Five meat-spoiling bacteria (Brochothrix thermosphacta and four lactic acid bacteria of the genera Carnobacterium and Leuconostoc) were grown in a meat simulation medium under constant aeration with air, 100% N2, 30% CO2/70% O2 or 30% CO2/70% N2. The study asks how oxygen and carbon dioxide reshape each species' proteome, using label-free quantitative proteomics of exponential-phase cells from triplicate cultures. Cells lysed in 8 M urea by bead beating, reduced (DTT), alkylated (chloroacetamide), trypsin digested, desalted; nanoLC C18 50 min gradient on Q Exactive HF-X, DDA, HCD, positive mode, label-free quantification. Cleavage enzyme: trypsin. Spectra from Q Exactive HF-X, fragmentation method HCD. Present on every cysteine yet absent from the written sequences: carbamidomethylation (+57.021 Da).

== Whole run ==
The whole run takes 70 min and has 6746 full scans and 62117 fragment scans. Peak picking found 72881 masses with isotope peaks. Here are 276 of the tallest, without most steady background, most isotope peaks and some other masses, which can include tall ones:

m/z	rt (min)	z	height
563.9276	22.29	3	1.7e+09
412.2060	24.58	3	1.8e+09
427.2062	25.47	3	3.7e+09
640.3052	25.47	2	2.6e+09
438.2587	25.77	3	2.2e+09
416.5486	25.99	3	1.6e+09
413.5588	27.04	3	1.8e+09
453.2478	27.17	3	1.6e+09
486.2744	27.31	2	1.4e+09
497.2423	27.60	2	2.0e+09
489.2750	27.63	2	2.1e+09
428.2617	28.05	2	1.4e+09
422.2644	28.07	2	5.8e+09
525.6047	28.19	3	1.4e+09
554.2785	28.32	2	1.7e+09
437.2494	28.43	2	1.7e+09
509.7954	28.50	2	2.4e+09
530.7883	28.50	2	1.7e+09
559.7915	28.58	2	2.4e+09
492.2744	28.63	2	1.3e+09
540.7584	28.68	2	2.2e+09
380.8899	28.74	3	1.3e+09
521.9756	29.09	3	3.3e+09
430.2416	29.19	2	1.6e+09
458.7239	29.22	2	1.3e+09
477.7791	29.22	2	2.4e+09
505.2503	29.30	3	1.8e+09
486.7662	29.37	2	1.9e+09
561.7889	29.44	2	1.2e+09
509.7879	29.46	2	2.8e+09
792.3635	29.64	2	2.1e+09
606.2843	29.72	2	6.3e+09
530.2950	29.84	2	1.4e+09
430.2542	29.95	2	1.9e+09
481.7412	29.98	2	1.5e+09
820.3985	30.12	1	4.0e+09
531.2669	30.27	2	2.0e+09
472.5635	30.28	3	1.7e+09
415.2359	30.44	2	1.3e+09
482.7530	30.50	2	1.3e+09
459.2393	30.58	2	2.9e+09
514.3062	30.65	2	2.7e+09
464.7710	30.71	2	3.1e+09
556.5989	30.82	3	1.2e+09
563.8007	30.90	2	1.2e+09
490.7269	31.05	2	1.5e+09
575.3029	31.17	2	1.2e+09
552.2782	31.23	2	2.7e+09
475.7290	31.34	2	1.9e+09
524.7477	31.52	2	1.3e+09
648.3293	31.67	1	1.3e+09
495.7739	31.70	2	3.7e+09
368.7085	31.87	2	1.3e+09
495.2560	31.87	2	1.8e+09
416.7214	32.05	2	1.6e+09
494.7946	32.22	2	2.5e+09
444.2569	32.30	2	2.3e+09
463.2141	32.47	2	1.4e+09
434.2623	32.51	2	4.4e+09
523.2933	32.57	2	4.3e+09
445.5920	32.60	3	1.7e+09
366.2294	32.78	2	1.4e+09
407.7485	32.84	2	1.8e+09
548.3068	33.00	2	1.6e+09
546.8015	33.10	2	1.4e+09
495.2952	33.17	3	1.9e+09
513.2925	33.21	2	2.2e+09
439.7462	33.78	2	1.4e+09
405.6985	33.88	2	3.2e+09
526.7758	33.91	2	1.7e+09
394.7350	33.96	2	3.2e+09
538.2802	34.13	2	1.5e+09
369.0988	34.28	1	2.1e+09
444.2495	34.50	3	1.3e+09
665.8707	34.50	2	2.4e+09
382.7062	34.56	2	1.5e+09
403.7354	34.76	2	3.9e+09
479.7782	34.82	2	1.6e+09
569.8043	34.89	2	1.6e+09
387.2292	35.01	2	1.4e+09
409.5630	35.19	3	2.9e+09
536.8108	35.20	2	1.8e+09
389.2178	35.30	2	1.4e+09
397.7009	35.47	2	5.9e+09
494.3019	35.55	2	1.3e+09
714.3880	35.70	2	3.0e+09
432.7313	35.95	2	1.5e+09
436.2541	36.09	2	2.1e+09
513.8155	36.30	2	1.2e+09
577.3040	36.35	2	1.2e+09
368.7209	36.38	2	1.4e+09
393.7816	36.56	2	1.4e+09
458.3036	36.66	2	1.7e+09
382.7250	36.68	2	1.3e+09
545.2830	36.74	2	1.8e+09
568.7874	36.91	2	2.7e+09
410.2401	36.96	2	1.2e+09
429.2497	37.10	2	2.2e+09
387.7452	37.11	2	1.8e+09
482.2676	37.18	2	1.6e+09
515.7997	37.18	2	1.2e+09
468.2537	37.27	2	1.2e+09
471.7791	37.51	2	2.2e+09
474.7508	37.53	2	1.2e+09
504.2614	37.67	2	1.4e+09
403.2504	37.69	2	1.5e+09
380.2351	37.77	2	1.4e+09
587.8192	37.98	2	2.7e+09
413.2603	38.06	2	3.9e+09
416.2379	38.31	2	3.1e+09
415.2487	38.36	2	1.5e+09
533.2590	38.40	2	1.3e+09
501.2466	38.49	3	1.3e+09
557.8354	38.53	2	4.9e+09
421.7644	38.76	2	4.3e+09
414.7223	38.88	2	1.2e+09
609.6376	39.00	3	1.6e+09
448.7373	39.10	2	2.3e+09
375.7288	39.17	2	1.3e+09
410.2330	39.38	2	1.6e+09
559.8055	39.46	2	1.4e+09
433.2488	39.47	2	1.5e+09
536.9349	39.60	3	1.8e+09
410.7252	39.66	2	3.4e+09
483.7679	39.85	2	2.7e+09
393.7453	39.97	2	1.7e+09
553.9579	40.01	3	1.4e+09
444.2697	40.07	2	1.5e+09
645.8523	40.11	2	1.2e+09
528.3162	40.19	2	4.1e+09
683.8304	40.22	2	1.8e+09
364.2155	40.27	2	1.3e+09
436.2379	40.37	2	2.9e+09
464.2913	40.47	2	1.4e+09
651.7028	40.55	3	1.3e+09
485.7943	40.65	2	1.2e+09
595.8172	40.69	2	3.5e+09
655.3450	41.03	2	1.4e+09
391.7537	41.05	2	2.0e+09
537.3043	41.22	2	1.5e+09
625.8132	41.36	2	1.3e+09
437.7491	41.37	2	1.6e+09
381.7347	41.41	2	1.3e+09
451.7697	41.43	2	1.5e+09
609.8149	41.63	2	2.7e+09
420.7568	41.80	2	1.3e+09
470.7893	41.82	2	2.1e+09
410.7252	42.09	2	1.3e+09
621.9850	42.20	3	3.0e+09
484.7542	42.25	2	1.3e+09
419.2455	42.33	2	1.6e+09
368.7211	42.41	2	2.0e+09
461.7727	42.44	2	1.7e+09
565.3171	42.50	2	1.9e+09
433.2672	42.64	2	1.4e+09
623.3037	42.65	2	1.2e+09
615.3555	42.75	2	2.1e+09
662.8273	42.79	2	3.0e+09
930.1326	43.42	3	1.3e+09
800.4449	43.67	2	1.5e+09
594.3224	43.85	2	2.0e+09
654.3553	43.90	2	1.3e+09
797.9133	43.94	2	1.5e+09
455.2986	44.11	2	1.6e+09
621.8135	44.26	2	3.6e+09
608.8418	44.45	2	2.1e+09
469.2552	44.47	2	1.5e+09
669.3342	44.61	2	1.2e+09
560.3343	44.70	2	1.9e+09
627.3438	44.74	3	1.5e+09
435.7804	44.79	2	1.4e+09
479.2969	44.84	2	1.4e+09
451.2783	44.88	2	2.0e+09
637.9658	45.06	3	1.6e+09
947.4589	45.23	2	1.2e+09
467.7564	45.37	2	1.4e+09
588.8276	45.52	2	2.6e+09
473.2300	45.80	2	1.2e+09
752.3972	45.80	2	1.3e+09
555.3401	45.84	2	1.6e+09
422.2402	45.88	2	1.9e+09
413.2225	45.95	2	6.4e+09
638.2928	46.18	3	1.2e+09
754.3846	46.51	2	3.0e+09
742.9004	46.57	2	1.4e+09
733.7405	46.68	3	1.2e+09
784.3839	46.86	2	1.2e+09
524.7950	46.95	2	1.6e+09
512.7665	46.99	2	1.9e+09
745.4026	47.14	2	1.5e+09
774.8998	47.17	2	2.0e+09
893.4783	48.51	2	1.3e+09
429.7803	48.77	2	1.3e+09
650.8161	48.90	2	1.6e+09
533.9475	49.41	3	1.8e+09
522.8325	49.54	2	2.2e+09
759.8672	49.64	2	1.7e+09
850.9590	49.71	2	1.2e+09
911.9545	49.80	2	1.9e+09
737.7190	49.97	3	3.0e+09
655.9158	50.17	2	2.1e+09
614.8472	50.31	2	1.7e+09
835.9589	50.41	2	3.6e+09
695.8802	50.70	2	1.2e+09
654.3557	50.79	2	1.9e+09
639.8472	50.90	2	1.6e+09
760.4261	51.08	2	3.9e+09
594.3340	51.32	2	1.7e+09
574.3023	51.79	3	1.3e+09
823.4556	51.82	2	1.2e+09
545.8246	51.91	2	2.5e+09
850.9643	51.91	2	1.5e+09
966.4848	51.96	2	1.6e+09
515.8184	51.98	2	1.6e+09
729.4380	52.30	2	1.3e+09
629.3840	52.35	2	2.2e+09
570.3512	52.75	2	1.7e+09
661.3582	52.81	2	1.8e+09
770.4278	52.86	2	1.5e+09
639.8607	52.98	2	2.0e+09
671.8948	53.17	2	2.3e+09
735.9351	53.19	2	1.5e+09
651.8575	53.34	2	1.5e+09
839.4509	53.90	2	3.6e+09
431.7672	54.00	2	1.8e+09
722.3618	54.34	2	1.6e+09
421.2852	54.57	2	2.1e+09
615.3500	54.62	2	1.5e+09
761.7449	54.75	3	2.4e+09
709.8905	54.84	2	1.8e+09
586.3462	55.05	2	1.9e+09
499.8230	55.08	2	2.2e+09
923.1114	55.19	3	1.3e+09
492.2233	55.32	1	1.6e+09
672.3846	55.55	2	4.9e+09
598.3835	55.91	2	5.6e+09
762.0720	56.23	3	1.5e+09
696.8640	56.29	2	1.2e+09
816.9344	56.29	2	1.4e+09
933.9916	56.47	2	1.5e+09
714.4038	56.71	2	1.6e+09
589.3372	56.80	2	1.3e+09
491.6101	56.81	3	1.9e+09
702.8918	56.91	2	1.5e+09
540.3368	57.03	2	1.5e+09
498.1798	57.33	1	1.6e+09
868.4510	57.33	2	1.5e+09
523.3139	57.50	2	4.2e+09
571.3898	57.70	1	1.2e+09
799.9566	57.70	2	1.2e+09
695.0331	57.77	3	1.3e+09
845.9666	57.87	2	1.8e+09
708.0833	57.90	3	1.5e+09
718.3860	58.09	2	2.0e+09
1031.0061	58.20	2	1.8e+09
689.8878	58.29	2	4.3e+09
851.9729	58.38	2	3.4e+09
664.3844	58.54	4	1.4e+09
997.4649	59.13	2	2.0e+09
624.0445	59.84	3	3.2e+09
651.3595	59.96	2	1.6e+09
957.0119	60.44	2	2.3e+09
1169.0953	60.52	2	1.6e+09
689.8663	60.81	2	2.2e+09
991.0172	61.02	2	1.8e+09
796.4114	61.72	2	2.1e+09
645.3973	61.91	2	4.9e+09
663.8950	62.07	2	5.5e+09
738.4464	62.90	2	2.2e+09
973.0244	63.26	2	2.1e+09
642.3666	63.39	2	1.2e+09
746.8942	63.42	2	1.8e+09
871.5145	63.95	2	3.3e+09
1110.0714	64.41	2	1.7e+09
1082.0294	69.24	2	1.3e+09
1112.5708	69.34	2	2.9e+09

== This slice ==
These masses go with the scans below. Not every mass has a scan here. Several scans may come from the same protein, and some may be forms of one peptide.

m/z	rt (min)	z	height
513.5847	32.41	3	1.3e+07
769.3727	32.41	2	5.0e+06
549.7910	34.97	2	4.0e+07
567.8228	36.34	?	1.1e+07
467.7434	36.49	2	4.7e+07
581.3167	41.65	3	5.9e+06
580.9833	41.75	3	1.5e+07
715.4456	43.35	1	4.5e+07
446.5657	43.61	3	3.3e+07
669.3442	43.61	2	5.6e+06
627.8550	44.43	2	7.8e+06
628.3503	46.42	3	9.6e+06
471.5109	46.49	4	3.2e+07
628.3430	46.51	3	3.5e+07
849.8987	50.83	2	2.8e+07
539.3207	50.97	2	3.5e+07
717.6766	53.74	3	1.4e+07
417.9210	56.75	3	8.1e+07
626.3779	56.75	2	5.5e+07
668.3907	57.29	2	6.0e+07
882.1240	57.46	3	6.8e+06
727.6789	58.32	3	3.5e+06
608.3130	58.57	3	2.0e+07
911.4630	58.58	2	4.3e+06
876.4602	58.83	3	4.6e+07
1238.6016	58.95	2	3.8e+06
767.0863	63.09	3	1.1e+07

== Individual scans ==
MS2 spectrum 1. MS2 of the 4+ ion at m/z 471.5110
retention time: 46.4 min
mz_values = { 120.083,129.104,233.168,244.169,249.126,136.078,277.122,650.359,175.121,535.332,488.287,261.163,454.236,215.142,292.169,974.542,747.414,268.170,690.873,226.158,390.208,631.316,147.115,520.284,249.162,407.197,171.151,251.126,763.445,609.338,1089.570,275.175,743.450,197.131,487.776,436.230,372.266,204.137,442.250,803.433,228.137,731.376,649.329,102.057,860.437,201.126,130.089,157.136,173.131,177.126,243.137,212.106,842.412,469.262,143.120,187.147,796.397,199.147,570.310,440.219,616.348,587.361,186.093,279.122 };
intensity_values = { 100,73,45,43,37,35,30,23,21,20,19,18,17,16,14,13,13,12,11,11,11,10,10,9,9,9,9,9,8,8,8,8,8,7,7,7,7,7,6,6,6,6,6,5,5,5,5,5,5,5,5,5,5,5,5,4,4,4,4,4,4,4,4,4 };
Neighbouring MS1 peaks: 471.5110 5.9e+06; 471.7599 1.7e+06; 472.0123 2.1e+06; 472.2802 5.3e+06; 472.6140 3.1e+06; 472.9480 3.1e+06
Explained peaks:
| m/z | ion |
|---|---|
| 147.115 | y1 +K |
| 244.169 | y2 +P |
| 372.266 | y3 +K |
| 535.332 | y4 +Y |
| 268.170 | y4++ |
| 650.359 | y5 +D |
| 763.445 | y6 +L |
| 974.542 | y8 +PN |
| 487.776 | y8++ |
| 1089.570 | y9 +D |
| 609.338 | y10++ +K |
| 690.873 | y11++ +Y |
| 747.414 | y12++ +L |
| 261.163 | b2 +LF |
| 390.208 | b3 +E |
| 129.104 | y1-H2O |
| 130.089 | y1-NH3 |
| 226.158 | y2-H2O |
| 233.168 | a2 |
| 212.106 | int. PN |
| 215.142 | int. EL-CO |
| 228.137 | int. NL |
| 243.137 | int. EL |
| 249.126 | int. FE-CO |
| 277.122 | int. FE |
| 292.169 | int. YK |
| 407.197 | int. YKD |
| 440.219 | int. DPNL |
| 520.284 | int. LYKD |
| 102.057 | E immonium |
| 120.083 | F immonium |
| 136.078 | Y immonium |
Top hit: LFELYKDPNLDYKPK (very strong)
Probably co-isolated: LKAWIDTVNVAGK (3+), giving y2 204.137, y3 275.175, y5 488.287, y6 587.361, y8 803.433

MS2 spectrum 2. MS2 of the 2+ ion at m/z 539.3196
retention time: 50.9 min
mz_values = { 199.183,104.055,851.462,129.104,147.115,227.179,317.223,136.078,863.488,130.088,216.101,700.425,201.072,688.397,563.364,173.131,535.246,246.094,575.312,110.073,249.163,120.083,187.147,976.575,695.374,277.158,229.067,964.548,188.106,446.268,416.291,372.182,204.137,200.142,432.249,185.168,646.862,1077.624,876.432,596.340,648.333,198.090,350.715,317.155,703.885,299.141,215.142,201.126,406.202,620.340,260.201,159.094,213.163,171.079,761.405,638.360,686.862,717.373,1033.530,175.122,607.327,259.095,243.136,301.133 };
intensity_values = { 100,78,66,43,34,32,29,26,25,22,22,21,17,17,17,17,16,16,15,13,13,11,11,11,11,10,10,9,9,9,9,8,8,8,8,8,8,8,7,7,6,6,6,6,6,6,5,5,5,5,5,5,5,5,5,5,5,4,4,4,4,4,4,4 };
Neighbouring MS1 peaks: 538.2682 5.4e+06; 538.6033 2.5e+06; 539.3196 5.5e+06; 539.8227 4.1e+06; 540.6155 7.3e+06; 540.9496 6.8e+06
Explained peaks:
| m/z | ion |
|---|---|
| 147.115 | y1 +K |
| 204.137 | y2 +G |
| 317.223 | y3 +I |
| 446.268 | y4 +E |
| 575.312 | y5 +E |
| 688.397 | y6 +L |
| 851.462 | y7 +Y |
| 964.548 | y8 +I |
| 227.179 | b2 +II |
| 129.104 | y1-H2O |
| 130.088 | y1-NH3 |
| 199.183 | a2 |
| 215.142 | int. LE-CO |
| 243.136 | int. LE |
| 249.163 | int. IY-CO |
| 259.095 | int. EE |
| 277.158 | int. IY |
| 372.182 | int. LEE |
| 406.202 | int. YLE |
| 535.246 | int. YLEE |
| 136.078 | Y immonium |
Top hit: IIYLEEIGK (very strong)

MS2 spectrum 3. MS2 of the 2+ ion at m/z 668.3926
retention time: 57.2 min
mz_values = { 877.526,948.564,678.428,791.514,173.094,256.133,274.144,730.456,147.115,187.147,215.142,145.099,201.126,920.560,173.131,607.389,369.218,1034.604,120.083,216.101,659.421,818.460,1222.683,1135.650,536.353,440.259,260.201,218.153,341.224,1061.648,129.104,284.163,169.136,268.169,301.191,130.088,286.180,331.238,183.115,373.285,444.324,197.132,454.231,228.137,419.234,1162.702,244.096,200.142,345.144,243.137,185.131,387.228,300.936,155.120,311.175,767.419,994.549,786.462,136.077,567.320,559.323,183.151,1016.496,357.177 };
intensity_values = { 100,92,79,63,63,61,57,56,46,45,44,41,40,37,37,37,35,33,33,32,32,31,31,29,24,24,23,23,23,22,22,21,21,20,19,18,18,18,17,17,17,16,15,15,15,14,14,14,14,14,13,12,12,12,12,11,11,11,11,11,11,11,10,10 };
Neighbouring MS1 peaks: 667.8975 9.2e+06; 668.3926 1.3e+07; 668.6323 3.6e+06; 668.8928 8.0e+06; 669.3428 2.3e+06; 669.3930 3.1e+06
Explained peaks:
| m/z | ion |
|---|---|
| 147.115 | y1 +K |
| 260.201 | y2 +I |
| 373.285 | y3 +L |
| 536.353 | y4 +Y |
| 607.389 | y5 +A |
| 678.428 | y6 +A |
| 791.514 | y7 +L |
| 920.560 | y8 +E |
| 1034.604 | y9 +N |
| 1135.650 | y10 +T |
| 1222.683 | y11 +S |
| 201.126 | b2 +IS |
| 129.104 | y1-H2O |
| 130.088 | y1-NH3 |
| 559.323 | y10-H2O++ |
| 183.115 | b2-H2O |
| 284.163 | b3-H2O |
| 173.131 | a2 |
| 345.144 | int. TNE |
| 419.234 | int. LAAY |
| 136.077 | Y immonium |
Top hit: ISTNELAAYLIK (strong)
Probably co-isolated: TATLAFASQLLAK (2+), giving b2 173.094, y2 218.153, b3 274.144, y3 331.238, b4 387.228, y4 444.324, y6 659.421, y7 730.456, y8 877.526, y9 948.564, y10 1061.648, y11 1162.702

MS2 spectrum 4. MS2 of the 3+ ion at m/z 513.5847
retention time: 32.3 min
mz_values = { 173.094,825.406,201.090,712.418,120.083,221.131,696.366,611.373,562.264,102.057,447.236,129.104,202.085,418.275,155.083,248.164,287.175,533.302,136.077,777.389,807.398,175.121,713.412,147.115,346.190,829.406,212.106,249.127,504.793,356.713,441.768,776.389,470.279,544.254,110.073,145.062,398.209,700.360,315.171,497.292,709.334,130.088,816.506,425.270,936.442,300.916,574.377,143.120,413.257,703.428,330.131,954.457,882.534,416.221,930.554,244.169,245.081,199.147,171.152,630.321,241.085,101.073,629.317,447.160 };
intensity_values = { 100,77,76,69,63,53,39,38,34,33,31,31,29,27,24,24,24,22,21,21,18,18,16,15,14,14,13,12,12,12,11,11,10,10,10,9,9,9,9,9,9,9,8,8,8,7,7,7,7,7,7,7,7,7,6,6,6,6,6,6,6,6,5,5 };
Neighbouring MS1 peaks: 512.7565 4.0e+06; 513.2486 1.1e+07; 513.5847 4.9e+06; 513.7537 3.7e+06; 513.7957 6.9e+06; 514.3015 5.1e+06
Explained peaks:
| m/z | ion |
|---|---|
| 175.121 | y1 +R |
| 346.190 | y3 +GN |
| 447.236 | y4 +T |
| 562.264 | y5 +D |
| 709.334 | y6 +F |
| 700.360 | b6 |
| 829.406 | b7 +E |
| 544.254 | y5-H2O |
| 102.057 | E immonium |
| 120.083 | F immonium |
Top hit: KVVEEDEFDTGNR isolated at M+1 (strong)

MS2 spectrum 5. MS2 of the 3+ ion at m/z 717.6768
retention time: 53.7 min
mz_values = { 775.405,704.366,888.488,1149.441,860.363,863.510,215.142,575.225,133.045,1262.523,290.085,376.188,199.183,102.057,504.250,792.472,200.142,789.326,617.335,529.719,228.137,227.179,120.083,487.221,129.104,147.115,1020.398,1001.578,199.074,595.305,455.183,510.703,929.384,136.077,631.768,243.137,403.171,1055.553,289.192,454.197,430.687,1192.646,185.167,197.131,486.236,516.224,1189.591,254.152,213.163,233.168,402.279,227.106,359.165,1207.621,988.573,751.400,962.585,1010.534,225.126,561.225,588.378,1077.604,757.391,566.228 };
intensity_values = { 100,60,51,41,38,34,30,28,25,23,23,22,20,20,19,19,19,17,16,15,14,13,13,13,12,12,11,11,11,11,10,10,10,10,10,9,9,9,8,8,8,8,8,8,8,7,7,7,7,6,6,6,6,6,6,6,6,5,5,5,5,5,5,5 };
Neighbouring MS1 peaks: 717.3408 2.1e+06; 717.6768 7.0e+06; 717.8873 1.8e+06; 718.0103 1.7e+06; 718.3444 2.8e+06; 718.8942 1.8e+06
Explained peaks:
| m/z | ion |
|---|---|
| 147.115 | y1 +K |
| 376.188 | y3 +ND |
| 504.250 | y4 +Q |
| 617.335 | y5 +I |
| 704.366 | y6 +S |
| 775.405 | y7 +A |
| 888.488 | y8 +I |
| 1001.578 | y9 +L |
| 516.224 | b5 |
| 789.326 | b8 +SDA |
| 860.363 | b9 +A |
| 430.687 | b9++ |
| 1020.398 | b10 +C |
| 510.703 | b10++ |
| 1149.441 | b11 +E |
| 575.225 | b11++ |
| 1262.523 | b12 +L |
| 631.768 | b12++ |
| 129.104 | y1-H2O |
| 359.165 | y3-NH3 |
| 486.236 | y4-H2O |
| 487.221 | y4-NH3 |
| 757.391 | y7-H2O |
| 199.183 | int. LI-CO |
| 215.142 | int. EL-CO |
| 225.126 | int. EL-H2O |
| 227.179 | int. LI |
| 243.137 | int. EL |
| 290.085 | int. CE |
| 403.171 | int. CEL |
| 102.057 | E immonium |
| 133.045 | C(cam) immonium |
| 136.077 | Y immonium |
Top hit: GGTHYSDAACELIASIQNDK isolated at M+1 (very strong)

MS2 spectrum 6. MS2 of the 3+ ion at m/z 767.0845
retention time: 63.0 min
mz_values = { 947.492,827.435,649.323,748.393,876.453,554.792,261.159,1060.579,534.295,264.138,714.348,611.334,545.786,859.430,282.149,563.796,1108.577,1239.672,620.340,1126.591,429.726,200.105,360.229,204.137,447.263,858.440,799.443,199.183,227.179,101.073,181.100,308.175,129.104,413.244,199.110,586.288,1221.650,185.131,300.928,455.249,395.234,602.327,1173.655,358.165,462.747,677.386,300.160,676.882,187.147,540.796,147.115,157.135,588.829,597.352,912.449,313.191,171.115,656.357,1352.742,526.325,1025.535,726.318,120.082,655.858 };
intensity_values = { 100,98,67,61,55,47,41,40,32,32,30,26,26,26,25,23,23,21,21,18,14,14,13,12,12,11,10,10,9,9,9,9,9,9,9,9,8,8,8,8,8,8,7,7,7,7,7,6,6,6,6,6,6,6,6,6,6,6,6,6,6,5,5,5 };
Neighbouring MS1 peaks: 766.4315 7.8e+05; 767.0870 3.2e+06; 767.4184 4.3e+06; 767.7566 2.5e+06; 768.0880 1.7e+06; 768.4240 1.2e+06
Explained peaks:
| m/z | ion |
|---|---|
| 147.115 | y1 +K |
| 204.137 | y2 +G |
| 261.159 | y3 +G |
| 360.229 | y4 +V |
| 447.263 | y5 +S |
| 534.295 | y6 +S |
| 649.323 | y7 +D |
| 748.393 | y8 +V |
| 876.453 | y9 +Q |
| 947.492 | y10 +A |
| 1060.579 | y11 +L |
| 1173.655 | y12 +L |
| 171.115 | b2 +GL |
| 308.175 | b3 +H |
| 455.249 | b4 +F |
| 586.288 | b5 +M |
| 714.348 | b6 +Q |
| 827.435 | b7 +I |
| 462.747 | b8++ +P |
| 1025.535 | b9 +T |
| 1126.591 | b10 +T |
| 563.796 | b10++ |
| 1239.672 | b11 +L |
| 620.340 | b11++ |
| 676.882 | b12++ +L |
| 129.104 | y1-H2O |
| 858.440 | y9-H2O |
| 859.430 | y9-NH3 |
| 429.726 | y9-H2O++ |
| 1108.577 | b10-H2O |
| 554.792 | b10-H2O++ |
| 1221.650 | b11-H2O |
| 611.334 | b11-H2O++ |
| 799.443 | a7 |
| 157.135 | int. LA-CO |
| 181.100 | int. PT-H2O |
| 185.131 | int. LA |
| 199.110 | int. PT |
| 199.183 | int. LL-CO |
| 200.105 | int. AQ |
| 227.179 | int. LL |
| 282.149 | int. PTT-H2O |
| 300.160 | int. PTT |
| 313.191 | int. LAQ |
| 413.244 | int. IPTT |
| 101.073 | Q immonium |
| 120.082 | F immonium |
| 677.386 | b12++ 13C |
Top hit: GLHFMQIPTTLLAQVDSSVGGK (very strong)

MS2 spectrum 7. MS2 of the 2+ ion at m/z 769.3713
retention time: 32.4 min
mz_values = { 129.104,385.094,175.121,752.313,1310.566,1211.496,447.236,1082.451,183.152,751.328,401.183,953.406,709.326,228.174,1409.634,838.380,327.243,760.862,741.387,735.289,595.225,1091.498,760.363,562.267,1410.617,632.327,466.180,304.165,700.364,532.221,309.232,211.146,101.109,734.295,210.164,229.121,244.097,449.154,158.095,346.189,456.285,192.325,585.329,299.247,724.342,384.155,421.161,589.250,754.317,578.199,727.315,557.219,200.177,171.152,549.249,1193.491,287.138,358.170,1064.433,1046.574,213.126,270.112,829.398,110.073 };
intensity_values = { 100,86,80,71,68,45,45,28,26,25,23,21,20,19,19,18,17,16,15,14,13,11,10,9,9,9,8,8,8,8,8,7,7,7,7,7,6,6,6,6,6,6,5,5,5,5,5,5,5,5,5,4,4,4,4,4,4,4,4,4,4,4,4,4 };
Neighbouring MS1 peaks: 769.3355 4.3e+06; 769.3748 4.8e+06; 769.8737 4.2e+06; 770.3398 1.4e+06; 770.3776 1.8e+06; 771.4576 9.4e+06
Explained peaks:
| m/z | ion |
|---|---|
| 175.121 | y1 +R |
| 346.189 | y3 +GN |
| 447.236 | y4 +T |
| 562.267 | y5 +D |
| 838.380 | y7 +EF |
| 953.406 | y8 +D |
| 1082.451 | y9 +E |
| 1211.496 | y10 +E |
| 1310.566 | y11 +V |
| 1409.634 | y12 +V |
| 228.174 | b2 +KV |
| 327.243 | b3 +V |
| 456.285 | b4 +E |
| 585.329 | b5 +E |
| 700.364 | b6 +D |
| 829.398 | b7 +E |
| 1091.498 | b9 +FD |
| 158.095 | y1-NH3 |
| 1064.433 | y9-H2O |
| 1193.491 | y10-H2O |
| 210.164 | b2-H2O |
| 211.146 | b2-NH3 |
| 309.232 | b3-H2O |
| 101.109 | a1 |
| 200.177 | a2 |
| 299.247 | a3 |
| 760.363 | precursor-H2O++ |
| 760.862 | precursor-NH3++ |
| 229.121 | int. VE |
Top hit: KVVEEDEFDTGNR (very strong)

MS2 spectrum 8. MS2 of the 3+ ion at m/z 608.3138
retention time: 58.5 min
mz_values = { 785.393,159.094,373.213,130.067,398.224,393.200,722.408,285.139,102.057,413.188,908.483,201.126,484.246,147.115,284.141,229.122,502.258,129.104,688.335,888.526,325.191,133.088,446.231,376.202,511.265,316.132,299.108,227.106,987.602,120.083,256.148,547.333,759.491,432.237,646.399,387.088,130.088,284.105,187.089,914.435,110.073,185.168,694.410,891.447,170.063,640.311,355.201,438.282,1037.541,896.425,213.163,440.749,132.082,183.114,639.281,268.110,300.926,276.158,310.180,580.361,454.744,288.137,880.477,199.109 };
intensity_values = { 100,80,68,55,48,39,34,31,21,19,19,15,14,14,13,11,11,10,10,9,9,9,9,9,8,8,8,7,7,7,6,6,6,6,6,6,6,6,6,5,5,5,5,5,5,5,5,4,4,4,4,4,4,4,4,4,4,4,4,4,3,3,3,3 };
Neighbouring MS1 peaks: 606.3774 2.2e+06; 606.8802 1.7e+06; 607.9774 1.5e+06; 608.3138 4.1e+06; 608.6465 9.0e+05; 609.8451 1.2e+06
Explained peaks:
| m/z | ion |
|---|---|
| 147.115 | y1 +K |
| 276.158 | y2 +E |
| 373.213 | y3 +P |
| 502.258 | y4 +E |
| 688.335 | y5 +W |
| 785.393 | y6 +P |
| 393.200 | y6++ |
| 914.435 | y7 +E |
| 285.139 | b2 +FH |
| 398.224 | b3 +L |
| 722.408 | b6 +PLN |
| 908.483 | b7 +W |
| 454.744 | b7++ |
| 1037.541 | b8 +E |
| 129.104 | y1-H2O |
| 130.088 | y1-NH3 |
| 355.201 | y3-H2O |
| 484.246 | y4-H2O |
| 896.425 | y7-H2O |
| 446.231 | b7-NH3++ |
| 694.410 | a6 |
| 199.109 | int. EP-CO |
| 227.106 | int. EP |
| 256.148 | int. PW-CO |
| 284.141 | int. PW |
| 288.137 | int. WE-CO |
| 316.132 | int. WE |
| 325.191 | int. PLN |
| 413.188 | int. WEP |
| 102.057 | E immonium |
| 110.073 | H immonium |
| 120.083 | F immonium |
| 159.094 | W immonium |
Top hit: FHLPLNWEPWEPEK isolated at M+1 (very strong)

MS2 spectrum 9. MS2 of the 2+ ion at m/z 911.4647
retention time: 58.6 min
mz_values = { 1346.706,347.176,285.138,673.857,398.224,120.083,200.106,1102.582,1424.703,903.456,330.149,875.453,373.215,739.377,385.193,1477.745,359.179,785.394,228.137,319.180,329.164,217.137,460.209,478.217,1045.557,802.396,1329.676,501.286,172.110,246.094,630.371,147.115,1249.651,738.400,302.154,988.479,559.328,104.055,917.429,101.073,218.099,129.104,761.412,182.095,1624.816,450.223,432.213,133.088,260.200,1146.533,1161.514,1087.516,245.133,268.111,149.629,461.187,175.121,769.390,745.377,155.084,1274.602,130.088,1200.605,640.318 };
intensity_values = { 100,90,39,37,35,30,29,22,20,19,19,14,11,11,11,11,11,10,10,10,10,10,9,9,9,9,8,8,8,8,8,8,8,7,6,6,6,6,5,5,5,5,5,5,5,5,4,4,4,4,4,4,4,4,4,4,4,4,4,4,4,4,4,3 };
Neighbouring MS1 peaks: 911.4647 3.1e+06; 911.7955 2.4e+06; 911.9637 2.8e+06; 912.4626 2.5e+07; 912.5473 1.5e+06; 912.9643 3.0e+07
Explained peaks:
| m/z | ion |
|---|---|
| 147.115 | y1 +K |
| 373.215 | y3 +PE |
| 785.394 | y6 +PWE |
| 1424.703 | y11 |
| 285.138 | b2 +FH |
| 398.224 | b3 +L |
| 129.104 | y1-H2O |
| 130.088 | y1-NH3 |
| 640.318 | int. PLNWE |
| 120.083 | F immonium |
Top hit: FHLPLNWEPWEPEK (strong)
Probably co-isolated: QAFMPFGGINMANNALK (2+), giving b2 200.106, y2 260.200, b3 347.176, b4 478.217, y5 559.328, y7 761.412, y8 875.453, y10 1045.557, y11 1102.582, y12 1249.651, y13 1346.706, y14 1477.745, y15 1624.816

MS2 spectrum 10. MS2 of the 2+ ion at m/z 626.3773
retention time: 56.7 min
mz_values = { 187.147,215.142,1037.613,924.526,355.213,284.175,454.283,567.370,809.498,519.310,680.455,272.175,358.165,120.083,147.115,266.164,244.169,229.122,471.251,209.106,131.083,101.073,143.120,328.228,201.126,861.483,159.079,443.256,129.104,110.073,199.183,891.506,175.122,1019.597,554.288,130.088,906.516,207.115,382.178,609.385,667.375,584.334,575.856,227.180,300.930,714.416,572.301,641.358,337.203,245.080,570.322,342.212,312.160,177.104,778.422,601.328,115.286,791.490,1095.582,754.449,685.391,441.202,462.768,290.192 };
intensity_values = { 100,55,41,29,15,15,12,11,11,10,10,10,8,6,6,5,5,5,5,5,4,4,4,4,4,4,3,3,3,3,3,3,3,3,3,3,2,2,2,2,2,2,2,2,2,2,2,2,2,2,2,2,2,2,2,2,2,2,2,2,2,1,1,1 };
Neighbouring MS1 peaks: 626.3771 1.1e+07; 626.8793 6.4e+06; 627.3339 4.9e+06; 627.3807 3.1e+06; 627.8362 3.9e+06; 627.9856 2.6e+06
Explained peaks:
| m/z | ion |
|---|---|
| 147.115 | y1 +K |
| 284.175 | y2 +H |
| 355.213 | y3 +A |
| 454.283 | y4 +V |
| 567.370 | y5 +L |
| 680.455 | y6 +L |
| 809.498 | y7 +E |
| 924.526 | y8 +D |
| 462.768 | y8++ |
| 1037.613 | y9 +L |
| 519.310 | y9++ |
| 575.856 | y10++ +L |
| 215.142 | b2 +TL |
| 328.228 | b3 +L |
| 443.256 | b4 +D |
| 572.301 | b5 +E |
| 685.391 | b6 +L |
| 129.104 | y1-H2O |
| 130.088 | y1-NH3 |
| 266.164 | y2-H2O |
| 337.203 | y3-H2O |
| 791.490 | y7-H2O |
| 906.516 | y8-H2O |
| 1019.597 | y9-H2O |
| 554.288 | b5-H2O |
| 667.375 | b6-H2O |
| 187.147 | a2 |
| 199.183 | int. LL-CO |
| 201.126 | int. LD-CO |
| 209.106 | int. AH |
| 227.180 | int. LL |
| 229.122 | int. LD |
| 245.080 | int. DE |
| 358.165 | int. LDE |
| 471.251 | int. LLDE |
| 110.073 | H immonium |
Top hit: TLLDELLVAHK (very strong)

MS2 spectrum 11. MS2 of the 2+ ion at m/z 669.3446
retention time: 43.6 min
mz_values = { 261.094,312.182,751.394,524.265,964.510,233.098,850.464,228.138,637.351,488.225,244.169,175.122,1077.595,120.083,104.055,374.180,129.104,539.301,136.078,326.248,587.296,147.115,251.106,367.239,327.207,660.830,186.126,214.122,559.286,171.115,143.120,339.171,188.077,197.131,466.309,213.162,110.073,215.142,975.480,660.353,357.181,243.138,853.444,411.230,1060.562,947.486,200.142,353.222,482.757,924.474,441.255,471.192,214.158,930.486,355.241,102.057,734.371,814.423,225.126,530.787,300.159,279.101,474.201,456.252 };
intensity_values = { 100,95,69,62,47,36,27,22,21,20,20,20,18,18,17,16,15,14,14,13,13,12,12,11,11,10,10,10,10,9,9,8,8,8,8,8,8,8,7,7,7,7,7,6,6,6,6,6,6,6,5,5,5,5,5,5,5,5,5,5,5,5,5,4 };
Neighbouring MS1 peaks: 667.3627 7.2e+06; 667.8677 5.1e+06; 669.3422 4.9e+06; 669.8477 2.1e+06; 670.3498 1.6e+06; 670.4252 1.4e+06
Explained peaks:
| m/z | ion |
|---|---|
| 175.122 | y1 +R |
| 312.182 | y2 +H |
| 524.265 | y4 +PD |
| 637.351 | y5 +L |
| 751.394 | y6 +N |
| 850.464 | y7 +V |
| 964.510 | y8 +N |
| 482.757 | y8++ |
| 1077.595 | y9 +I |
| 539.301 | y9++ |
| 261.094 | b2 +ME |
| 374.180 | b3 +I |
| 488.225 | b4 +N |
| 587.296 | b5 +V |
| 814.423 | b7 +NL |
| 734.371 | y6-NH3 |
| 947.486 | y8-NH3 |
| 1060.562 | y9-NH3 |
| 530.787 | y9-NH3++ |
| 233.098 | a2 |
| 660.830 | precursor-NH3++ |
| 186.126 | int. NV-CO |
| 200.142 | int. IN-CO |
| 214.122 | int. NV |
| 215.142 | int. EI-CO |
| 225.126 | int. EI-H2O |
| 228.138 | int. IN |
| 243.138 | int. EI |
| 327.207 | int. INV |
| 339.171 | int. EIN-H2O |
| 357.181 | int. EIN |
| 441.255 | int. INVN |
| 456.252 | int. EINV |
| 102.057 | E immonium |
| 104.055 | M immonium |
| 110.073 | H immonium |
Top hit: MEINVNLPDHR (very strong)

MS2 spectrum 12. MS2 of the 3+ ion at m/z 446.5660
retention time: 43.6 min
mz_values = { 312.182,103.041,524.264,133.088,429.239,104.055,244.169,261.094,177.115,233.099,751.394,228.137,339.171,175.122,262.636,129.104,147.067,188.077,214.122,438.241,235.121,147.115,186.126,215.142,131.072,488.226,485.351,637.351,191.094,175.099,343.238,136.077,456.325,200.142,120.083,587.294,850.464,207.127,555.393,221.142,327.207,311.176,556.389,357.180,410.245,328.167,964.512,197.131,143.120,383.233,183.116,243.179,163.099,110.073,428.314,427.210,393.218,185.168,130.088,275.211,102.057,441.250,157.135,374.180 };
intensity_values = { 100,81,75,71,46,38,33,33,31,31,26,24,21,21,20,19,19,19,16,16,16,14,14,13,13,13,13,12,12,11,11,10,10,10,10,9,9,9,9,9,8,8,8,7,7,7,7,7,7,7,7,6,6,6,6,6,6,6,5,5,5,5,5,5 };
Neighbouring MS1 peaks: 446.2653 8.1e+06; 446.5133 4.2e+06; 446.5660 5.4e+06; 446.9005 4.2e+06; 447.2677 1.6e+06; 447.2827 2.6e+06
The same neutral mass as scan 11, at another charge and at about the same time. Shared peaks include that scan's b5, y1, y2, y4, y5, y6, y7 and y8.
Explained peaks:
| m/z | ion |
|---|---|
| 175.122 | y1 +R |
| 312.182 | y2 +H |
| 427.210 | y3 +D |
| 524.264 | y4 +P |
| 262.636 | y4++ |
| 637.351 | y5 +L |
| 751.394 | y6 +N |
| 850.464 | y7 +V |
| 964.512 | y8 +N |
| 261.094 | b2 +ME |
| 374.180 | b3 +I |
| 488.226 | b4 +N |
| 587.294 | b5 +V |
| 233.099 | a2 |
| 327.207 | int. INV |
| 328.167 | int. NVN |
| 339.171 | int. EIN-H2O |
| 357.180 | int. EIN |
| 441.250 | int. INVN |
| 102.057 | E immonium |
| 104.055 | M immonium |
| 110.073 | H immonium |
Top hit: MEINVNLPDHR (very strong)

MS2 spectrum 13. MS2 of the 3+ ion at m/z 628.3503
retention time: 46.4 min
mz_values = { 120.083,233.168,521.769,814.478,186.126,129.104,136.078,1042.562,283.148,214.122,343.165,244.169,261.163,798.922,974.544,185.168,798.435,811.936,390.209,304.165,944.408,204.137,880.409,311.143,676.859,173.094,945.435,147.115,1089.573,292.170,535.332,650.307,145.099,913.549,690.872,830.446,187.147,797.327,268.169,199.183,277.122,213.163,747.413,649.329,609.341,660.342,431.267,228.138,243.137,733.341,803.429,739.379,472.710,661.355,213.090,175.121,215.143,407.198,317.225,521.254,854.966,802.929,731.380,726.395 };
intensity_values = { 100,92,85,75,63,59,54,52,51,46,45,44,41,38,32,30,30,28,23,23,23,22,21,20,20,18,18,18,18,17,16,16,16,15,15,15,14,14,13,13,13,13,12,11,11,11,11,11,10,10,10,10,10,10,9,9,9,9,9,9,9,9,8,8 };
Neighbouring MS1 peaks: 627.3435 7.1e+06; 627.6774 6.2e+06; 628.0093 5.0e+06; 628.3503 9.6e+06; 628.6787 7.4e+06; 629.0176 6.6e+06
The same neutral mass as scan 1, in a different charge state and at about the same time. Shared peaks include that scan's y2, y4, y4++, y8, y9, y10++, y11++ and y12++.
Explained peaks:
| m/z | ion |
|---|---|
| 147.115 | y1 +K |
| 244.169 | y2 +P |
| 535.332 | y4 +YK |
| 268.169 | y4++ |
| 974.544 | y8 |
| 1089.573 | y9 +D |
| 609.341 | y10++ +K |
| 690.872 | y11++ +Y |
| 747.413 | y12++ +L |
| 811.936 | y13++ +E |
| 261.163 | b2 +LF |
| 390.209 | b3 +E |
| 129.104 | y1-H2O |
| 802.929 | y13-H2O++ |
| 803.429 | y13-NH3++ |
| 233.168 | a2 |
| 343.165 | int. NLD |
| 407.198 | int. YKD |
| 731.380 | int. PNLDYK |
| 120.083 | F immonium |
| 136.078 | Y immonium |
Top hit: LFELYKDPNLDYKPK (strong)

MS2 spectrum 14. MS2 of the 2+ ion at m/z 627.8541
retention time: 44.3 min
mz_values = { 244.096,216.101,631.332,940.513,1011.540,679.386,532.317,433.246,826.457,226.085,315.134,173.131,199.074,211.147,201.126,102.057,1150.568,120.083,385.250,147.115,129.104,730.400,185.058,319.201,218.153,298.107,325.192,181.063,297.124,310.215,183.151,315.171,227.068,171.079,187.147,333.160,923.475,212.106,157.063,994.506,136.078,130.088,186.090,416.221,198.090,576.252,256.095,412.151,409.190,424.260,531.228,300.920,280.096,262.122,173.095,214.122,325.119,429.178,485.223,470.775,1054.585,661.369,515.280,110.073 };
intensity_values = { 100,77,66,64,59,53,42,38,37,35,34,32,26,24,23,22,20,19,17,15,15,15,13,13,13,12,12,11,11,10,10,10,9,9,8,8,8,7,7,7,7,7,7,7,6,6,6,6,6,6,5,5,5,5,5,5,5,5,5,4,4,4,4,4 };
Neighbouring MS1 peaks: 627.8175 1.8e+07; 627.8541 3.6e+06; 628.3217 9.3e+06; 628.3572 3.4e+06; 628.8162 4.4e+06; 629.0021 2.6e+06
Explained peaks:
| m/z | ion |
|---|---|
| 147.115 | y1 +K |
| 218.153 | y2 +A |
| 631.332 | y7 |
| 730.400 | y8 +V |
| 470.775 | y10++ +PL |
| 1054.585 | y11 +N |
| 201.126 | b2 +TV |
| 315.171 | b3 +N |
| 129.104 | y1-H2O |
| 130.088 | y1-NH3 |
| 826.457 | y9-NH3 |
| 173.131 | a2 |
| 186.090 | int. GGA |
| 212.106 | int. PGG |
| 310.215 | int. PLV |
| 325.192 | int. NPL |
| 424.260 | int. VNPL |
| 485.223 | int. PGGAMA |
Top hit: TVNPLVPGGAMAK (very strong)

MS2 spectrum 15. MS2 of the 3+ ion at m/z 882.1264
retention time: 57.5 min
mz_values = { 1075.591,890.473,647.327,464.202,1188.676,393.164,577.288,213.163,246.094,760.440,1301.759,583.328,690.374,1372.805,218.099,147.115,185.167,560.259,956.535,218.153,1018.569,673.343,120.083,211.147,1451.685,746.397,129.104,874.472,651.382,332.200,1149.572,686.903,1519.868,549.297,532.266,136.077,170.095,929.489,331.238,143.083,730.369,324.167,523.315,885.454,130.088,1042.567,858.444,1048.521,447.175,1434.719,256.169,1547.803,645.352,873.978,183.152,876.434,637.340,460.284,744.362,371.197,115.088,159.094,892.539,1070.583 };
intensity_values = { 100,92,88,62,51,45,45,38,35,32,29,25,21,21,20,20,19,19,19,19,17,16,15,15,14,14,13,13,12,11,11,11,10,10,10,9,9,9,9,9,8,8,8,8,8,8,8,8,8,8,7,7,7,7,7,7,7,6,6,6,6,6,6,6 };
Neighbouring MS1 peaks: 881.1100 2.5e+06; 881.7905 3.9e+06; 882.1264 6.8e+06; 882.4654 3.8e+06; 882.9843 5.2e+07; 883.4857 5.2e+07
Explained peaks:
| m/z | ion |
|---|---|
| 147.115 | y1 +K |
| 218.153 | y2 +A |
| 647.327 | y7 |
| 324.167 | y7++ |
| 746.397 | y8 +V |
| 956.535 | y10 +PL |
| 1070.583 | y11 +N |
| 143.083 | b2 +AA |
| 256.169 | b3 +I |
| 371.197 | b4 +D |
| 129.104 | y1-H2O |
| 130.088 | y1-NH3 |
| 583.328 | y7-CH4SO |
| 892.539 | y10-CH4SO |
| 115.088 | a2 |
| 120.083 | F immonium |
| 136.077 | Y immonium |
Top hit: AAIDGDYGAALHAFTVNPLVPGGAM[Oxidation]AK isolated at M+1 (weak) or AAIDGDYGAALHAFTVNPLVP[Oxidation]GGAMAK isolated at M+1 (very weak)
Localization is not certain.

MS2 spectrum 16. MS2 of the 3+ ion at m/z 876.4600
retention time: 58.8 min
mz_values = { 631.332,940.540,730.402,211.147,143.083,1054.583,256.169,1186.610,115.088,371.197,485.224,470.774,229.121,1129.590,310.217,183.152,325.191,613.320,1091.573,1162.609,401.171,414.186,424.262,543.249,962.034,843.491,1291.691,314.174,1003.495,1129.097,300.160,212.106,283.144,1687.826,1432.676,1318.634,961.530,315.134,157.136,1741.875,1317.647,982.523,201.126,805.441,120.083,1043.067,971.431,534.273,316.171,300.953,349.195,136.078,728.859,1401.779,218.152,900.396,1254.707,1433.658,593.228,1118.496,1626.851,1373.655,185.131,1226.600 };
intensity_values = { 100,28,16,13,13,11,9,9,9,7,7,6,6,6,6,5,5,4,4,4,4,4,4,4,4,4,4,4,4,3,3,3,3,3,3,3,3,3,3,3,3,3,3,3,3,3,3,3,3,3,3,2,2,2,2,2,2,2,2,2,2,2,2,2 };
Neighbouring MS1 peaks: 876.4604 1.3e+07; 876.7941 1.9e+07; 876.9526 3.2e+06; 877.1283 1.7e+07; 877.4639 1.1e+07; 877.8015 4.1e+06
Compared with scan 14, this peptide measures about 1372.66 Da heavier. Recurring here: that scan's y2, y7, y8, y10++ and y11. Moved by the same mass: scan 14's b3 to 1687.826 (b17 here).
Explained peaks:
| m/z | ion |
|---|---|
| 218.152 | y2 +AK |
| 349.195 | y3 +M |
| 534.273 | y6 +GGA |
| 631.332 | y7 +P |
| 316.171 | y7++ |
| 730.402 | y8 +V |
| 843.491 | y9 +L |
| 940.540 | y10 +P |
| 470.774 | y10++ |
| 1054.583 | y11 +N |
| 1254.707 | y13 +TV |
| 1401.779 | y14 +F |
| 805.441 | y16++ +HA |
| 961.530 | y20++ |
| 1043.067 | y21++ +Y |
| 1129.097 | y23++ +GD |
| 1186.610 | y24++ +D |
| 143.083 | b2 +AA |
| 256.169 | b3 +I |
| 371.197 | b4 +D |
| 543.249 | b6 +GD |
| 1226.600 | b13 |
| 1373.655 | b14 +F |
| 1687.826 | b17 +TVN |
| 201.126 | y2-NH3 |
| 1091.573 | y22-H2O++ |
| 728.859 | b15-H2O++ |
| 115.088 | a2 |
| 157.136 | int. AI-CO |
| 183.152 | int. PL-CO |
| 185.131 | int. AI |
| 211.147 | int. PL |
| 212.106 | int. NP |
| 229.121 | int. ID |
| 283.144 | int. PGGA |
| 300.160 | int. AID |
| 310.217 | int. PLV |
| 325.191 | int. NPL |
| 401.171 | int. IDGD |
| 414.186 | int. PGGAM |
| 424.262 | int. VNPL |
| 485.224 | int. PGGAMA |
| 120.083 | F immonium |
| 136.078 | Y immonium |
| 962.034 | y20++ 13C |
| 1129.590 | y23++ 13C |
Top hit: AAIDGDYGAALHAFTVNPLVPGGAMAK (very strong)

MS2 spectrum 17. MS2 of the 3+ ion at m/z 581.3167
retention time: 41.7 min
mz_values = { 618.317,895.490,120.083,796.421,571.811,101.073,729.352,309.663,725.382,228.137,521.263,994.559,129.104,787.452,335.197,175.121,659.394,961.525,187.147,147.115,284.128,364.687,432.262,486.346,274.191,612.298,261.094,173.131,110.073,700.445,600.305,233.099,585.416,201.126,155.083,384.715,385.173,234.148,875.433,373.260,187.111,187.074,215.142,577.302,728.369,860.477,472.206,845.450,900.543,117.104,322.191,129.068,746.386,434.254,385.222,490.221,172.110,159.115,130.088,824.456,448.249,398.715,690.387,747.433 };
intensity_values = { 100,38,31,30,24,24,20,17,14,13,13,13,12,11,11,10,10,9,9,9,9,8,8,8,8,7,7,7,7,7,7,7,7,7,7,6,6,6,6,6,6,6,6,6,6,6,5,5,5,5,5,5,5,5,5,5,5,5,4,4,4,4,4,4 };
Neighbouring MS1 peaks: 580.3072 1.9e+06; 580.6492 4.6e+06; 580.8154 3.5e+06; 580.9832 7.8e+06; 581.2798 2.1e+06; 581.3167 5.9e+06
Explained peaks:
| m/z | ion |
|---|---|
| 147.115 | y1 +K |
| 234.148 | y2 +S |
| 335.197 | y3 +T |
| 521.263 | y5 +GE |
| 618.317 | y6 +P |
| 309.663 | y6++ |
| 845.450 | y8 +VQ |
| 129.068 | b2 +AG |
| 612.298 | b6 |
| 725.382 | b7 +L |
| 796.421 | b8 +A |
| 398.715 | b8++ |
| 895.490 | b9 +V |
| 448.249 | b9++ |
| 994.559 | b10 +V |
| 129.104 | y1-H2O |
| 130.088 | y1-NH3 |
| 600.305 | y6-H2O |
| 728.369 | y7-H2O |
| 729.352 | y7-NH3 |
| 364.687 | y7-H2O++ |
| 101.073 | a2 |
| 155.083 | int. PG |
| 187.074 | int. GE |
| 228.137 | int. VQ |
| 284.128 | int. PGE |
| 322.191 | int. AHL |
| 110.073 | H immonium |
| 120.083 | F immonium |
Top hit: AGFQAHLAVVQPGETSK isolated at M+2 (very strong)

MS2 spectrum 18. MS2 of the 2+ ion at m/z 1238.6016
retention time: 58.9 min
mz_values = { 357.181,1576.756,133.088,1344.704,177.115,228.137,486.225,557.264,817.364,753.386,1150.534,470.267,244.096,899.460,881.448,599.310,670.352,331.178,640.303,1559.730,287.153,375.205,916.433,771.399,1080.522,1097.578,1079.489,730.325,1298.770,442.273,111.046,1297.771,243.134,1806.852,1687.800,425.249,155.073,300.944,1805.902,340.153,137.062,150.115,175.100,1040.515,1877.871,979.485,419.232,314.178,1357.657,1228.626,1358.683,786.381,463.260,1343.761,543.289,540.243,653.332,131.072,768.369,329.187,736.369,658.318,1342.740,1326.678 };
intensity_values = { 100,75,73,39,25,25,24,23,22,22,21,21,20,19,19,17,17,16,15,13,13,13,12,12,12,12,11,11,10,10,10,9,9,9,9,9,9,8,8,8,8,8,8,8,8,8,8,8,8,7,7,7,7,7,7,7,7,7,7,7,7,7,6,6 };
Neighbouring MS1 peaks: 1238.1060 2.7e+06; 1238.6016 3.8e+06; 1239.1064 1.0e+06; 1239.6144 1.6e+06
Explained peaks:
| m/z | ion |
|---|---|
| 730.325 | y6 |
| 817.364 | y7 +S |
| 916.433 | y8 +V |
| 1079.489 | y9 +Y |
| 1150.534 | y10 +A |
| 1576.756 | y14 |
| 228.137 | b2 +IN |
| 357.181 | b3 +E |
| 470.267 | b4 +I |
| 599.310 | b5 +E |
| 670.352 | b6 +A |
| 771.399 | b7 +T |
| 899.460 | b8 +Q |
| 1559.730 | y14-NH3 |
| 1687.800 | y15-NH3 |
| 340.153 | b3-NH3 |
| 753.386 | b7-H2O |
| 881.448 | b8-H2O |
| 979.485 | b9-NH3 |
| 329.187 | a3 |
| 442.273 | a4 |
| 244.096 | int. NE |
| 314.178 | int. IEA |
| 486.225 | int. NEIE |
Top hit: INEIEATQPETVAYVSHLMESN isolated at M+1 (very strong)

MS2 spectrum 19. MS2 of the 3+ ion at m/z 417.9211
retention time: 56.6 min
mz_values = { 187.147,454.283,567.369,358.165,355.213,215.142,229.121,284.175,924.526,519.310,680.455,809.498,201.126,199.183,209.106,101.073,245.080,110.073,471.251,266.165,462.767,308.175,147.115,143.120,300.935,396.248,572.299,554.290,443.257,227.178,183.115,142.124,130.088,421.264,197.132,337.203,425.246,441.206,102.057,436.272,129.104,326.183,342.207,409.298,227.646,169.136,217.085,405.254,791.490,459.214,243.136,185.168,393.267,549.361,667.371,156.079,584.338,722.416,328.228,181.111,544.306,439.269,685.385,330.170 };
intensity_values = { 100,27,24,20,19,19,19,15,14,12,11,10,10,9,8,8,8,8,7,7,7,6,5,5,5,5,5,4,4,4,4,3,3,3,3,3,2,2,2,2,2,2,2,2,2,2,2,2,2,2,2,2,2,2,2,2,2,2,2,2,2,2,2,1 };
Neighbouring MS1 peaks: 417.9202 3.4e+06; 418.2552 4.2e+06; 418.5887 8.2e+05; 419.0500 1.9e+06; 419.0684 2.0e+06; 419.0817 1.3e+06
Same neutral mass as scan 10, at another charge and at about the same time. Recurring here: that scan's y3, y4, y5, y6, y7, y8, y8++ and y9++.
Explained peaks:
| m/z | ion |
|---|---|
| 147.115 | y1 +K |
| 284.175 | y2 +H |
| 355.213 | y3 +A |
| 454.283 | y4 +V |
| 227.646 | y4++ |
| 567.369 | y5 +L |
| 680.455 | y6 +L |
| 809.498 | y7 +E |
| 405.254 | y7++ |
| 924.526 | y8 +D |
| 462.767 | y8++ |
| 519.310 | y9++ +L |
| 215.142 | b2 +TL |
| 328.228 | b3 +L |
| 443.257 | b4 +D |
| 572.299 | b5 +E |
| 685.385 | b6 +L |
| 129.104 | y1-H2O |
| 130.088 | y1-NH3 |
| 266.165 | y2-H2O |
| 337.203 | y3-H2O |
| 436.272 | y4-H2O |
| 791.490 | y7-H2O |
| 396.248 | y7-H2O++ |
| 197.132 | b2-H2O |
| 425.246 | b4-H2O |
| 554.290 | b5-H2O |
| 667.371 | b6-H2O |
| 187.147 | a2 |
| 544.306 | a5 |
| 181.111 | int. AH-CO |
| 199.183 | int. LL-CO |
| 201.126 | int. LD-CO |
| 209.106 | int. AH |
| 217.085 | int. DE-CO |
| 227.178 | int. LL |
| 229.121 | int. LD |
| 243.136 | int. EL |
| 245.080 | int. DE |
| 308.175 | int. VAH |
| 342.207 | int. LLD |
| 358.165 | int. LDE |
| 421.264 | int. LVAH |
| 471.251 | int. LLDE |
| 102.057 | E immonium |
| 110.073 | H immonium |
Top hit: TLLDELLVAHK (very strong)

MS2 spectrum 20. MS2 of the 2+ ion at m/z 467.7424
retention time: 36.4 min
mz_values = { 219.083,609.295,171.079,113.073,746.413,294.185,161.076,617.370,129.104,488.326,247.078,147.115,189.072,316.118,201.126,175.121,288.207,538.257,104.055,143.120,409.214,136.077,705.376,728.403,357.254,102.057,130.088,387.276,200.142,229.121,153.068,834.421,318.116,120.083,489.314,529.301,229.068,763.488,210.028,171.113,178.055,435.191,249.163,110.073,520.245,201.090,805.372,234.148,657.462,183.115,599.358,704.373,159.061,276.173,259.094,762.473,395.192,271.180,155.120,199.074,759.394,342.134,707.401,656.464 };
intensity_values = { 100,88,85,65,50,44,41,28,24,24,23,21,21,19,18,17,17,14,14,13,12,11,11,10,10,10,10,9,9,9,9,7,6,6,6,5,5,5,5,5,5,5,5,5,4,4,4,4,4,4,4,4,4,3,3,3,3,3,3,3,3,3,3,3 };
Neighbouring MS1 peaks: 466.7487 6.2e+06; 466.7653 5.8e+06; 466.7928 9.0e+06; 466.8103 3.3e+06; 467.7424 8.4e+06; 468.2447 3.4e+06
Explained peaks:
| m/z | ion |
|---|---|
| 175.121 | y1 +R |
| 288.207 | y2 +I |
| 387.276 | y3 +V |
| 488.326 | y4 +T |
| 617.370 | y5 +E |
| 746.413 | y6 +E |
| 189.072 | b2 +GM |
| 318.116 | b3 +E |
| 271.180 | y2-NH3 |
| 599.358 | y5-H2O |
| 728.403 | y6-H2O |
| 161.076 | a2 |
| 102.057 | E immonium |
| 104.055 | M immonium |
Top hit: GMEETVIR (very strong)

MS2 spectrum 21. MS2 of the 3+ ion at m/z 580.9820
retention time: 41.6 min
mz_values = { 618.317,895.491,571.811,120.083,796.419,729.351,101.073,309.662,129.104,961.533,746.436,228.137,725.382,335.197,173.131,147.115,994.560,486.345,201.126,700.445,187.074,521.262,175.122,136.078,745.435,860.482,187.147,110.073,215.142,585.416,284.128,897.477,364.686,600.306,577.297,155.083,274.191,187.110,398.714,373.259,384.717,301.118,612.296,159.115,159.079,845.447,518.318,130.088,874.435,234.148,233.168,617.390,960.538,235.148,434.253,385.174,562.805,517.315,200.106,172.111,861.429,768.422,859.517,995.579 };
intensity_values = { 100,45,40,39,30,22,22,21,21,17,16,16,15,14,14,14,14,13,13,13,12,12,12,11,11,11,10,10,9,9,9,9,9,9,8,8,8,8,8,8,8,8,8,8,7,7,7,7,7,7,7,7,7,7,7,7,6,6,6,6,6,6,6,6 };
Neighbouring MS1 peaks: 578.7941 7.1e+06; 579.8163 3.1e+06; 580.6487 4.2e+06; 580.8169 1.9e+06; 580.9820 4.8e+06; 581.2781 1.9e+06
Explained peaks:
| m/z | ion |
|---|---|
| 147.115 | y1 +K |
| 234.148 | y2 +S |
| 335.197 | y3 +T |
| 521.262 | y5 +GE |
| 618.317 | y6 +P |
| 309.662 | y6++ |
| 845.447 | y8 +VQ |
| 612.296 | b6 |
| 725.382 | b7 +L |
| 796.419 | b8 +A |
| 398.714 | b8++ |
| 895.491 | b9 +V |
| 994.560 | b10 +V |
| 129.104 | y1-H2O |
| 130.088 | y1-NH3 |
| 600.306 | y6-H2O |
| 729.351 | y7-NH3 |
| 364.686 | y7-H2O++ |
| 101.073 | a2 |
| 768.422 | a8 |
| 155.083 | int. PG |
| 159.079 | int. GE-CO |
| 172.111 | int. QA-CO |
| 187.074 | int. GE |
| 200.106 | int. QA |
| 228.137 | int. VQ |
| 284.128 | int. PGE |
| 385.174 | int. PGET |
| 110.073 | H immonium |
| 120.083 | F immonium |
Top hit: AGFQAHLAVVQPGETSK isolated at M+1 (very strong)

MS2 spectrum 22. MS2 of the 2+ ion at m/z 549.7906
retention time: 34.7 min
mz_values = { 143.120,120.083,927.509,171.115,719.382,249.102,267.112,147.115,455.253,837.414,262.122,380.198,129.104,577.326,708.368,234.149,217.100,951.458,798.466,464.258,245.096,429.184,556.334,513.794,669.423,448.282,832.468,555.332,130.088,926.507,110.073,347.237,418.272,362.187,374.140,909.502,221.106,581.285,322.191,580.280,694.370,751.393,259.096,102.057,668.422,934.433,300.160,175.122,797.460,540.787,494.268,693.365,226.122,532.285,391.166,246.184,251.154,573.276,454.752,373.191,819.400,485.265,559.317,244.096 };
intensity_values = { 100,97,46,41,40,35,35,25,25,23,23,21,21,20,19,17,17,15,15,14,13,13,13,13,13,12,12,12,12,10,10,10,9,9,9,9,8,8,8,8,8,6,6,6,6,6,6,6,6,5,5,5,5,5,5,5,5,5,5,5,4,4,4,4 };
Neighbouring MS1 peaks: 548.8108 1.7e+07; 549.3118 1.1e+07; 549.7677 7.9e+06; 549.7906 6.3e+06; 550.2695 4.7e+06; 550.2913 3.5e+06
Explained peaks:
| m/z | ion |
|---|---|
| 147.115 | y1 +K |
| 494.268 | y4 +FAE |
| 719.382 | y6 +PQ |
| 832.468 | y7 +L |
| 485.265 | y8++ +H |
| 267.112 | b2 +EH |
| 380.198 | b3 +L |
| 129.104 | y1-H2O |
| 130.088 | y1-NH3 |
| 249.102 | b2-H2O |
| 362.187 | b3-H2O |
| 102.057 | a1 |
| 540.787 | precursor-H2O++ |
| 373.191 | int. PQF |
| 573.276 | int. PQFAE |
| 110.073 | H immonium |
| 120.083 | F immonium |
Top hit: EHLPQFAEK (strong)
Probably co-isolated: FNEMETTVK (2+), giving y2 246.184, b2 262.122, b3 391.166, y4 448.282, y5 577.326, y6 708.368, y7 837.414, y8 951.458

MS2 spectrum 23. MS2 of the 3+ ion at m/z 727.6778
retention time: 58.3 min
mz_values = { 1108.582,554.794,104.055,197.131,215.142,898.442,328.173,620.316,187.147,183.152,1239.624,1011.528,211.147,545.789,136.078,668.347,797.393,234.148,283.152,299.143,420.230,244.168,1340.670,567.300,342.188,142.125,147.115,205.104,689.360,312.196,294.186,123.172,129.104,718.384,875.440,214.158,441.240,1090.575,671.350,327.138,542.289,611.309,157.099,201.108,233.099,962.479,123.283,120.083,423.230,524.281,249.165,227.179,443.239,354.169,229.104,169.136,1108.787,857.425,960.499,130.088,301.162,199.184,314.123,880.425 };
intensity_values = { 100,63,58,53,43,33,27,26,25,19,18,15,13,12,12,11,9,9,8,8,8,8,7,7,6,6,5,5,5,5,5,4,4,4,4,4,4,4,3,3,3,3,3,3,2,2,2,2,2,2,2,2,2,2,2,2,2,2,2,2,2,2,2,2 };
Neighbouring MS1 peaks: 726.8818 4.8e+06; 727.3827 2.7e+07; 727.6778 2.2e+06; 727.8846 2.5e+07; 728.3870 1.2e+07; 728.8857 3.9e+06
Explained peaks: no ion series assigned
Top hit: unidentified

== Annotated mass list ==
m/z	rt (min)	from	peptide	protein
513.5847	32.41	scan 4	KVVEEDEFDTGNR isolated at M+1	aroB
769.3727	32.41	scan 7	KVVEEDEFDTGNR	aroB
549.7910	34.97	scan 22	EHLPQFAEK	6-phospho-beta-glucosidase (A0A2R8A363)
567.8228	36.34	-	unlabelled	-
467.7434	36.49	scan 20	GMEETVIR	6-phospho-beta-glucosidase (A0A2R8A363)
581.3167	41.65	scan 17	AGFQAHLAVVQPGETSK isolated at M+2	aroB
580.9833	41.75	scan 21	AGFQAHLAVVQPGETSK isolated at M+1	aroB
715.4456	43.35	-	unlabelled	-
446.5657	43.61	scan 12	MEINVNLPDHR	aroB
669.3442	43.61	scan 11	MEINVNLPDHR	aroB
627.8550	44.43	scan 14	TVNPLVPGGAMAK	6-phospho-beta-glucosidase (A0A2R8A363)
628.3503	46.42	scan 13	LFELYKDPNLDYKPK	6-phospho-beta-glucosidase (A0A2R8A363)
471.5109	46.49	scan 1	LFELYKDPNLDYKPK	6-phospho-beta-glucosidase (A0A2R8A363)
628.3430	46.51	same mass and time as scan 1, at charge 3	LFELYKDPNLDYKPK	6-phospho-beta-glucosidase (A0A2R8A363)
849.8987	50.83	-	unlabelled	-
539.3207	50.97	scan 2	IIYLEEIGK	aroB
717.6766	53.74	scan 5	GGTHYSDAACELIASIQNDK isolated at M+1	6-phospho-beta-glucosidase (A0A2R8A363)
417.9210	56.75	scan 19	TLLDELLVAHK	6-phospho-beta-glucosidase (A0A2R8A363)
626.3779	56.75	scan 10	TLLDELLVAHK	6-phospho-beta-glucosidase (A0A2R8A363)
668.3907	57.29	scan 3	ISTNELAAYLIK	aroB
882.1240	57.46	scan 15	AAIDGDYGAALHAFTVNPLVPGGAM[Oxidation]AK isolated at M+1 (site uncertain)	6-phospho-beta-glucosidase (A0A2R8A363)
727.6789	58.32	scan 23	unlabelled	-
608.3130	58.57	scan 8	FHLPLNWEPWEPEK isolated at M+1	aroB
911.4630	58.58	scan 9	FHLPLNWEPWEPEK	aroB
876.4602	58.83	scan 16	AAIDGDYGAALHAFTVNPLVPGGAMAK	6-phospho-beta-glucosidase (A0A2R8A363)
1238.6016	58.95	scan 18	INEIEATQPETVAYVSHLMESN isolated at M+1	6-phospho-beta-glucosidase (A0A2R8A363)
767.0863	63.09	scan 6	GLHFMQIPTTLLAQVDSSVGGK	aroB

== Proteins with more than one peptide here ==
- Scans 1, 5, 10, 13, 14, 15, 16, 18, 19, 20 and 22: 8 peptides of 6-phospho-beta-glucosidase (CKN69_06960, A0A2R8A363). These scans cover residues 294-308, 314-333 and 388-464 of its 464 residues.
- Scans 2, 3, 4, 6, 7, 8, 9, 11, 12, 17 and 21: 7 peptides of 3-dehydroquinate synthase (aroB, A0A7Z8D056). These scans cover residues 1-11, 60-76, 121-142, 226-238, 298-311, 329-337 and 343-354 of its 356 residues.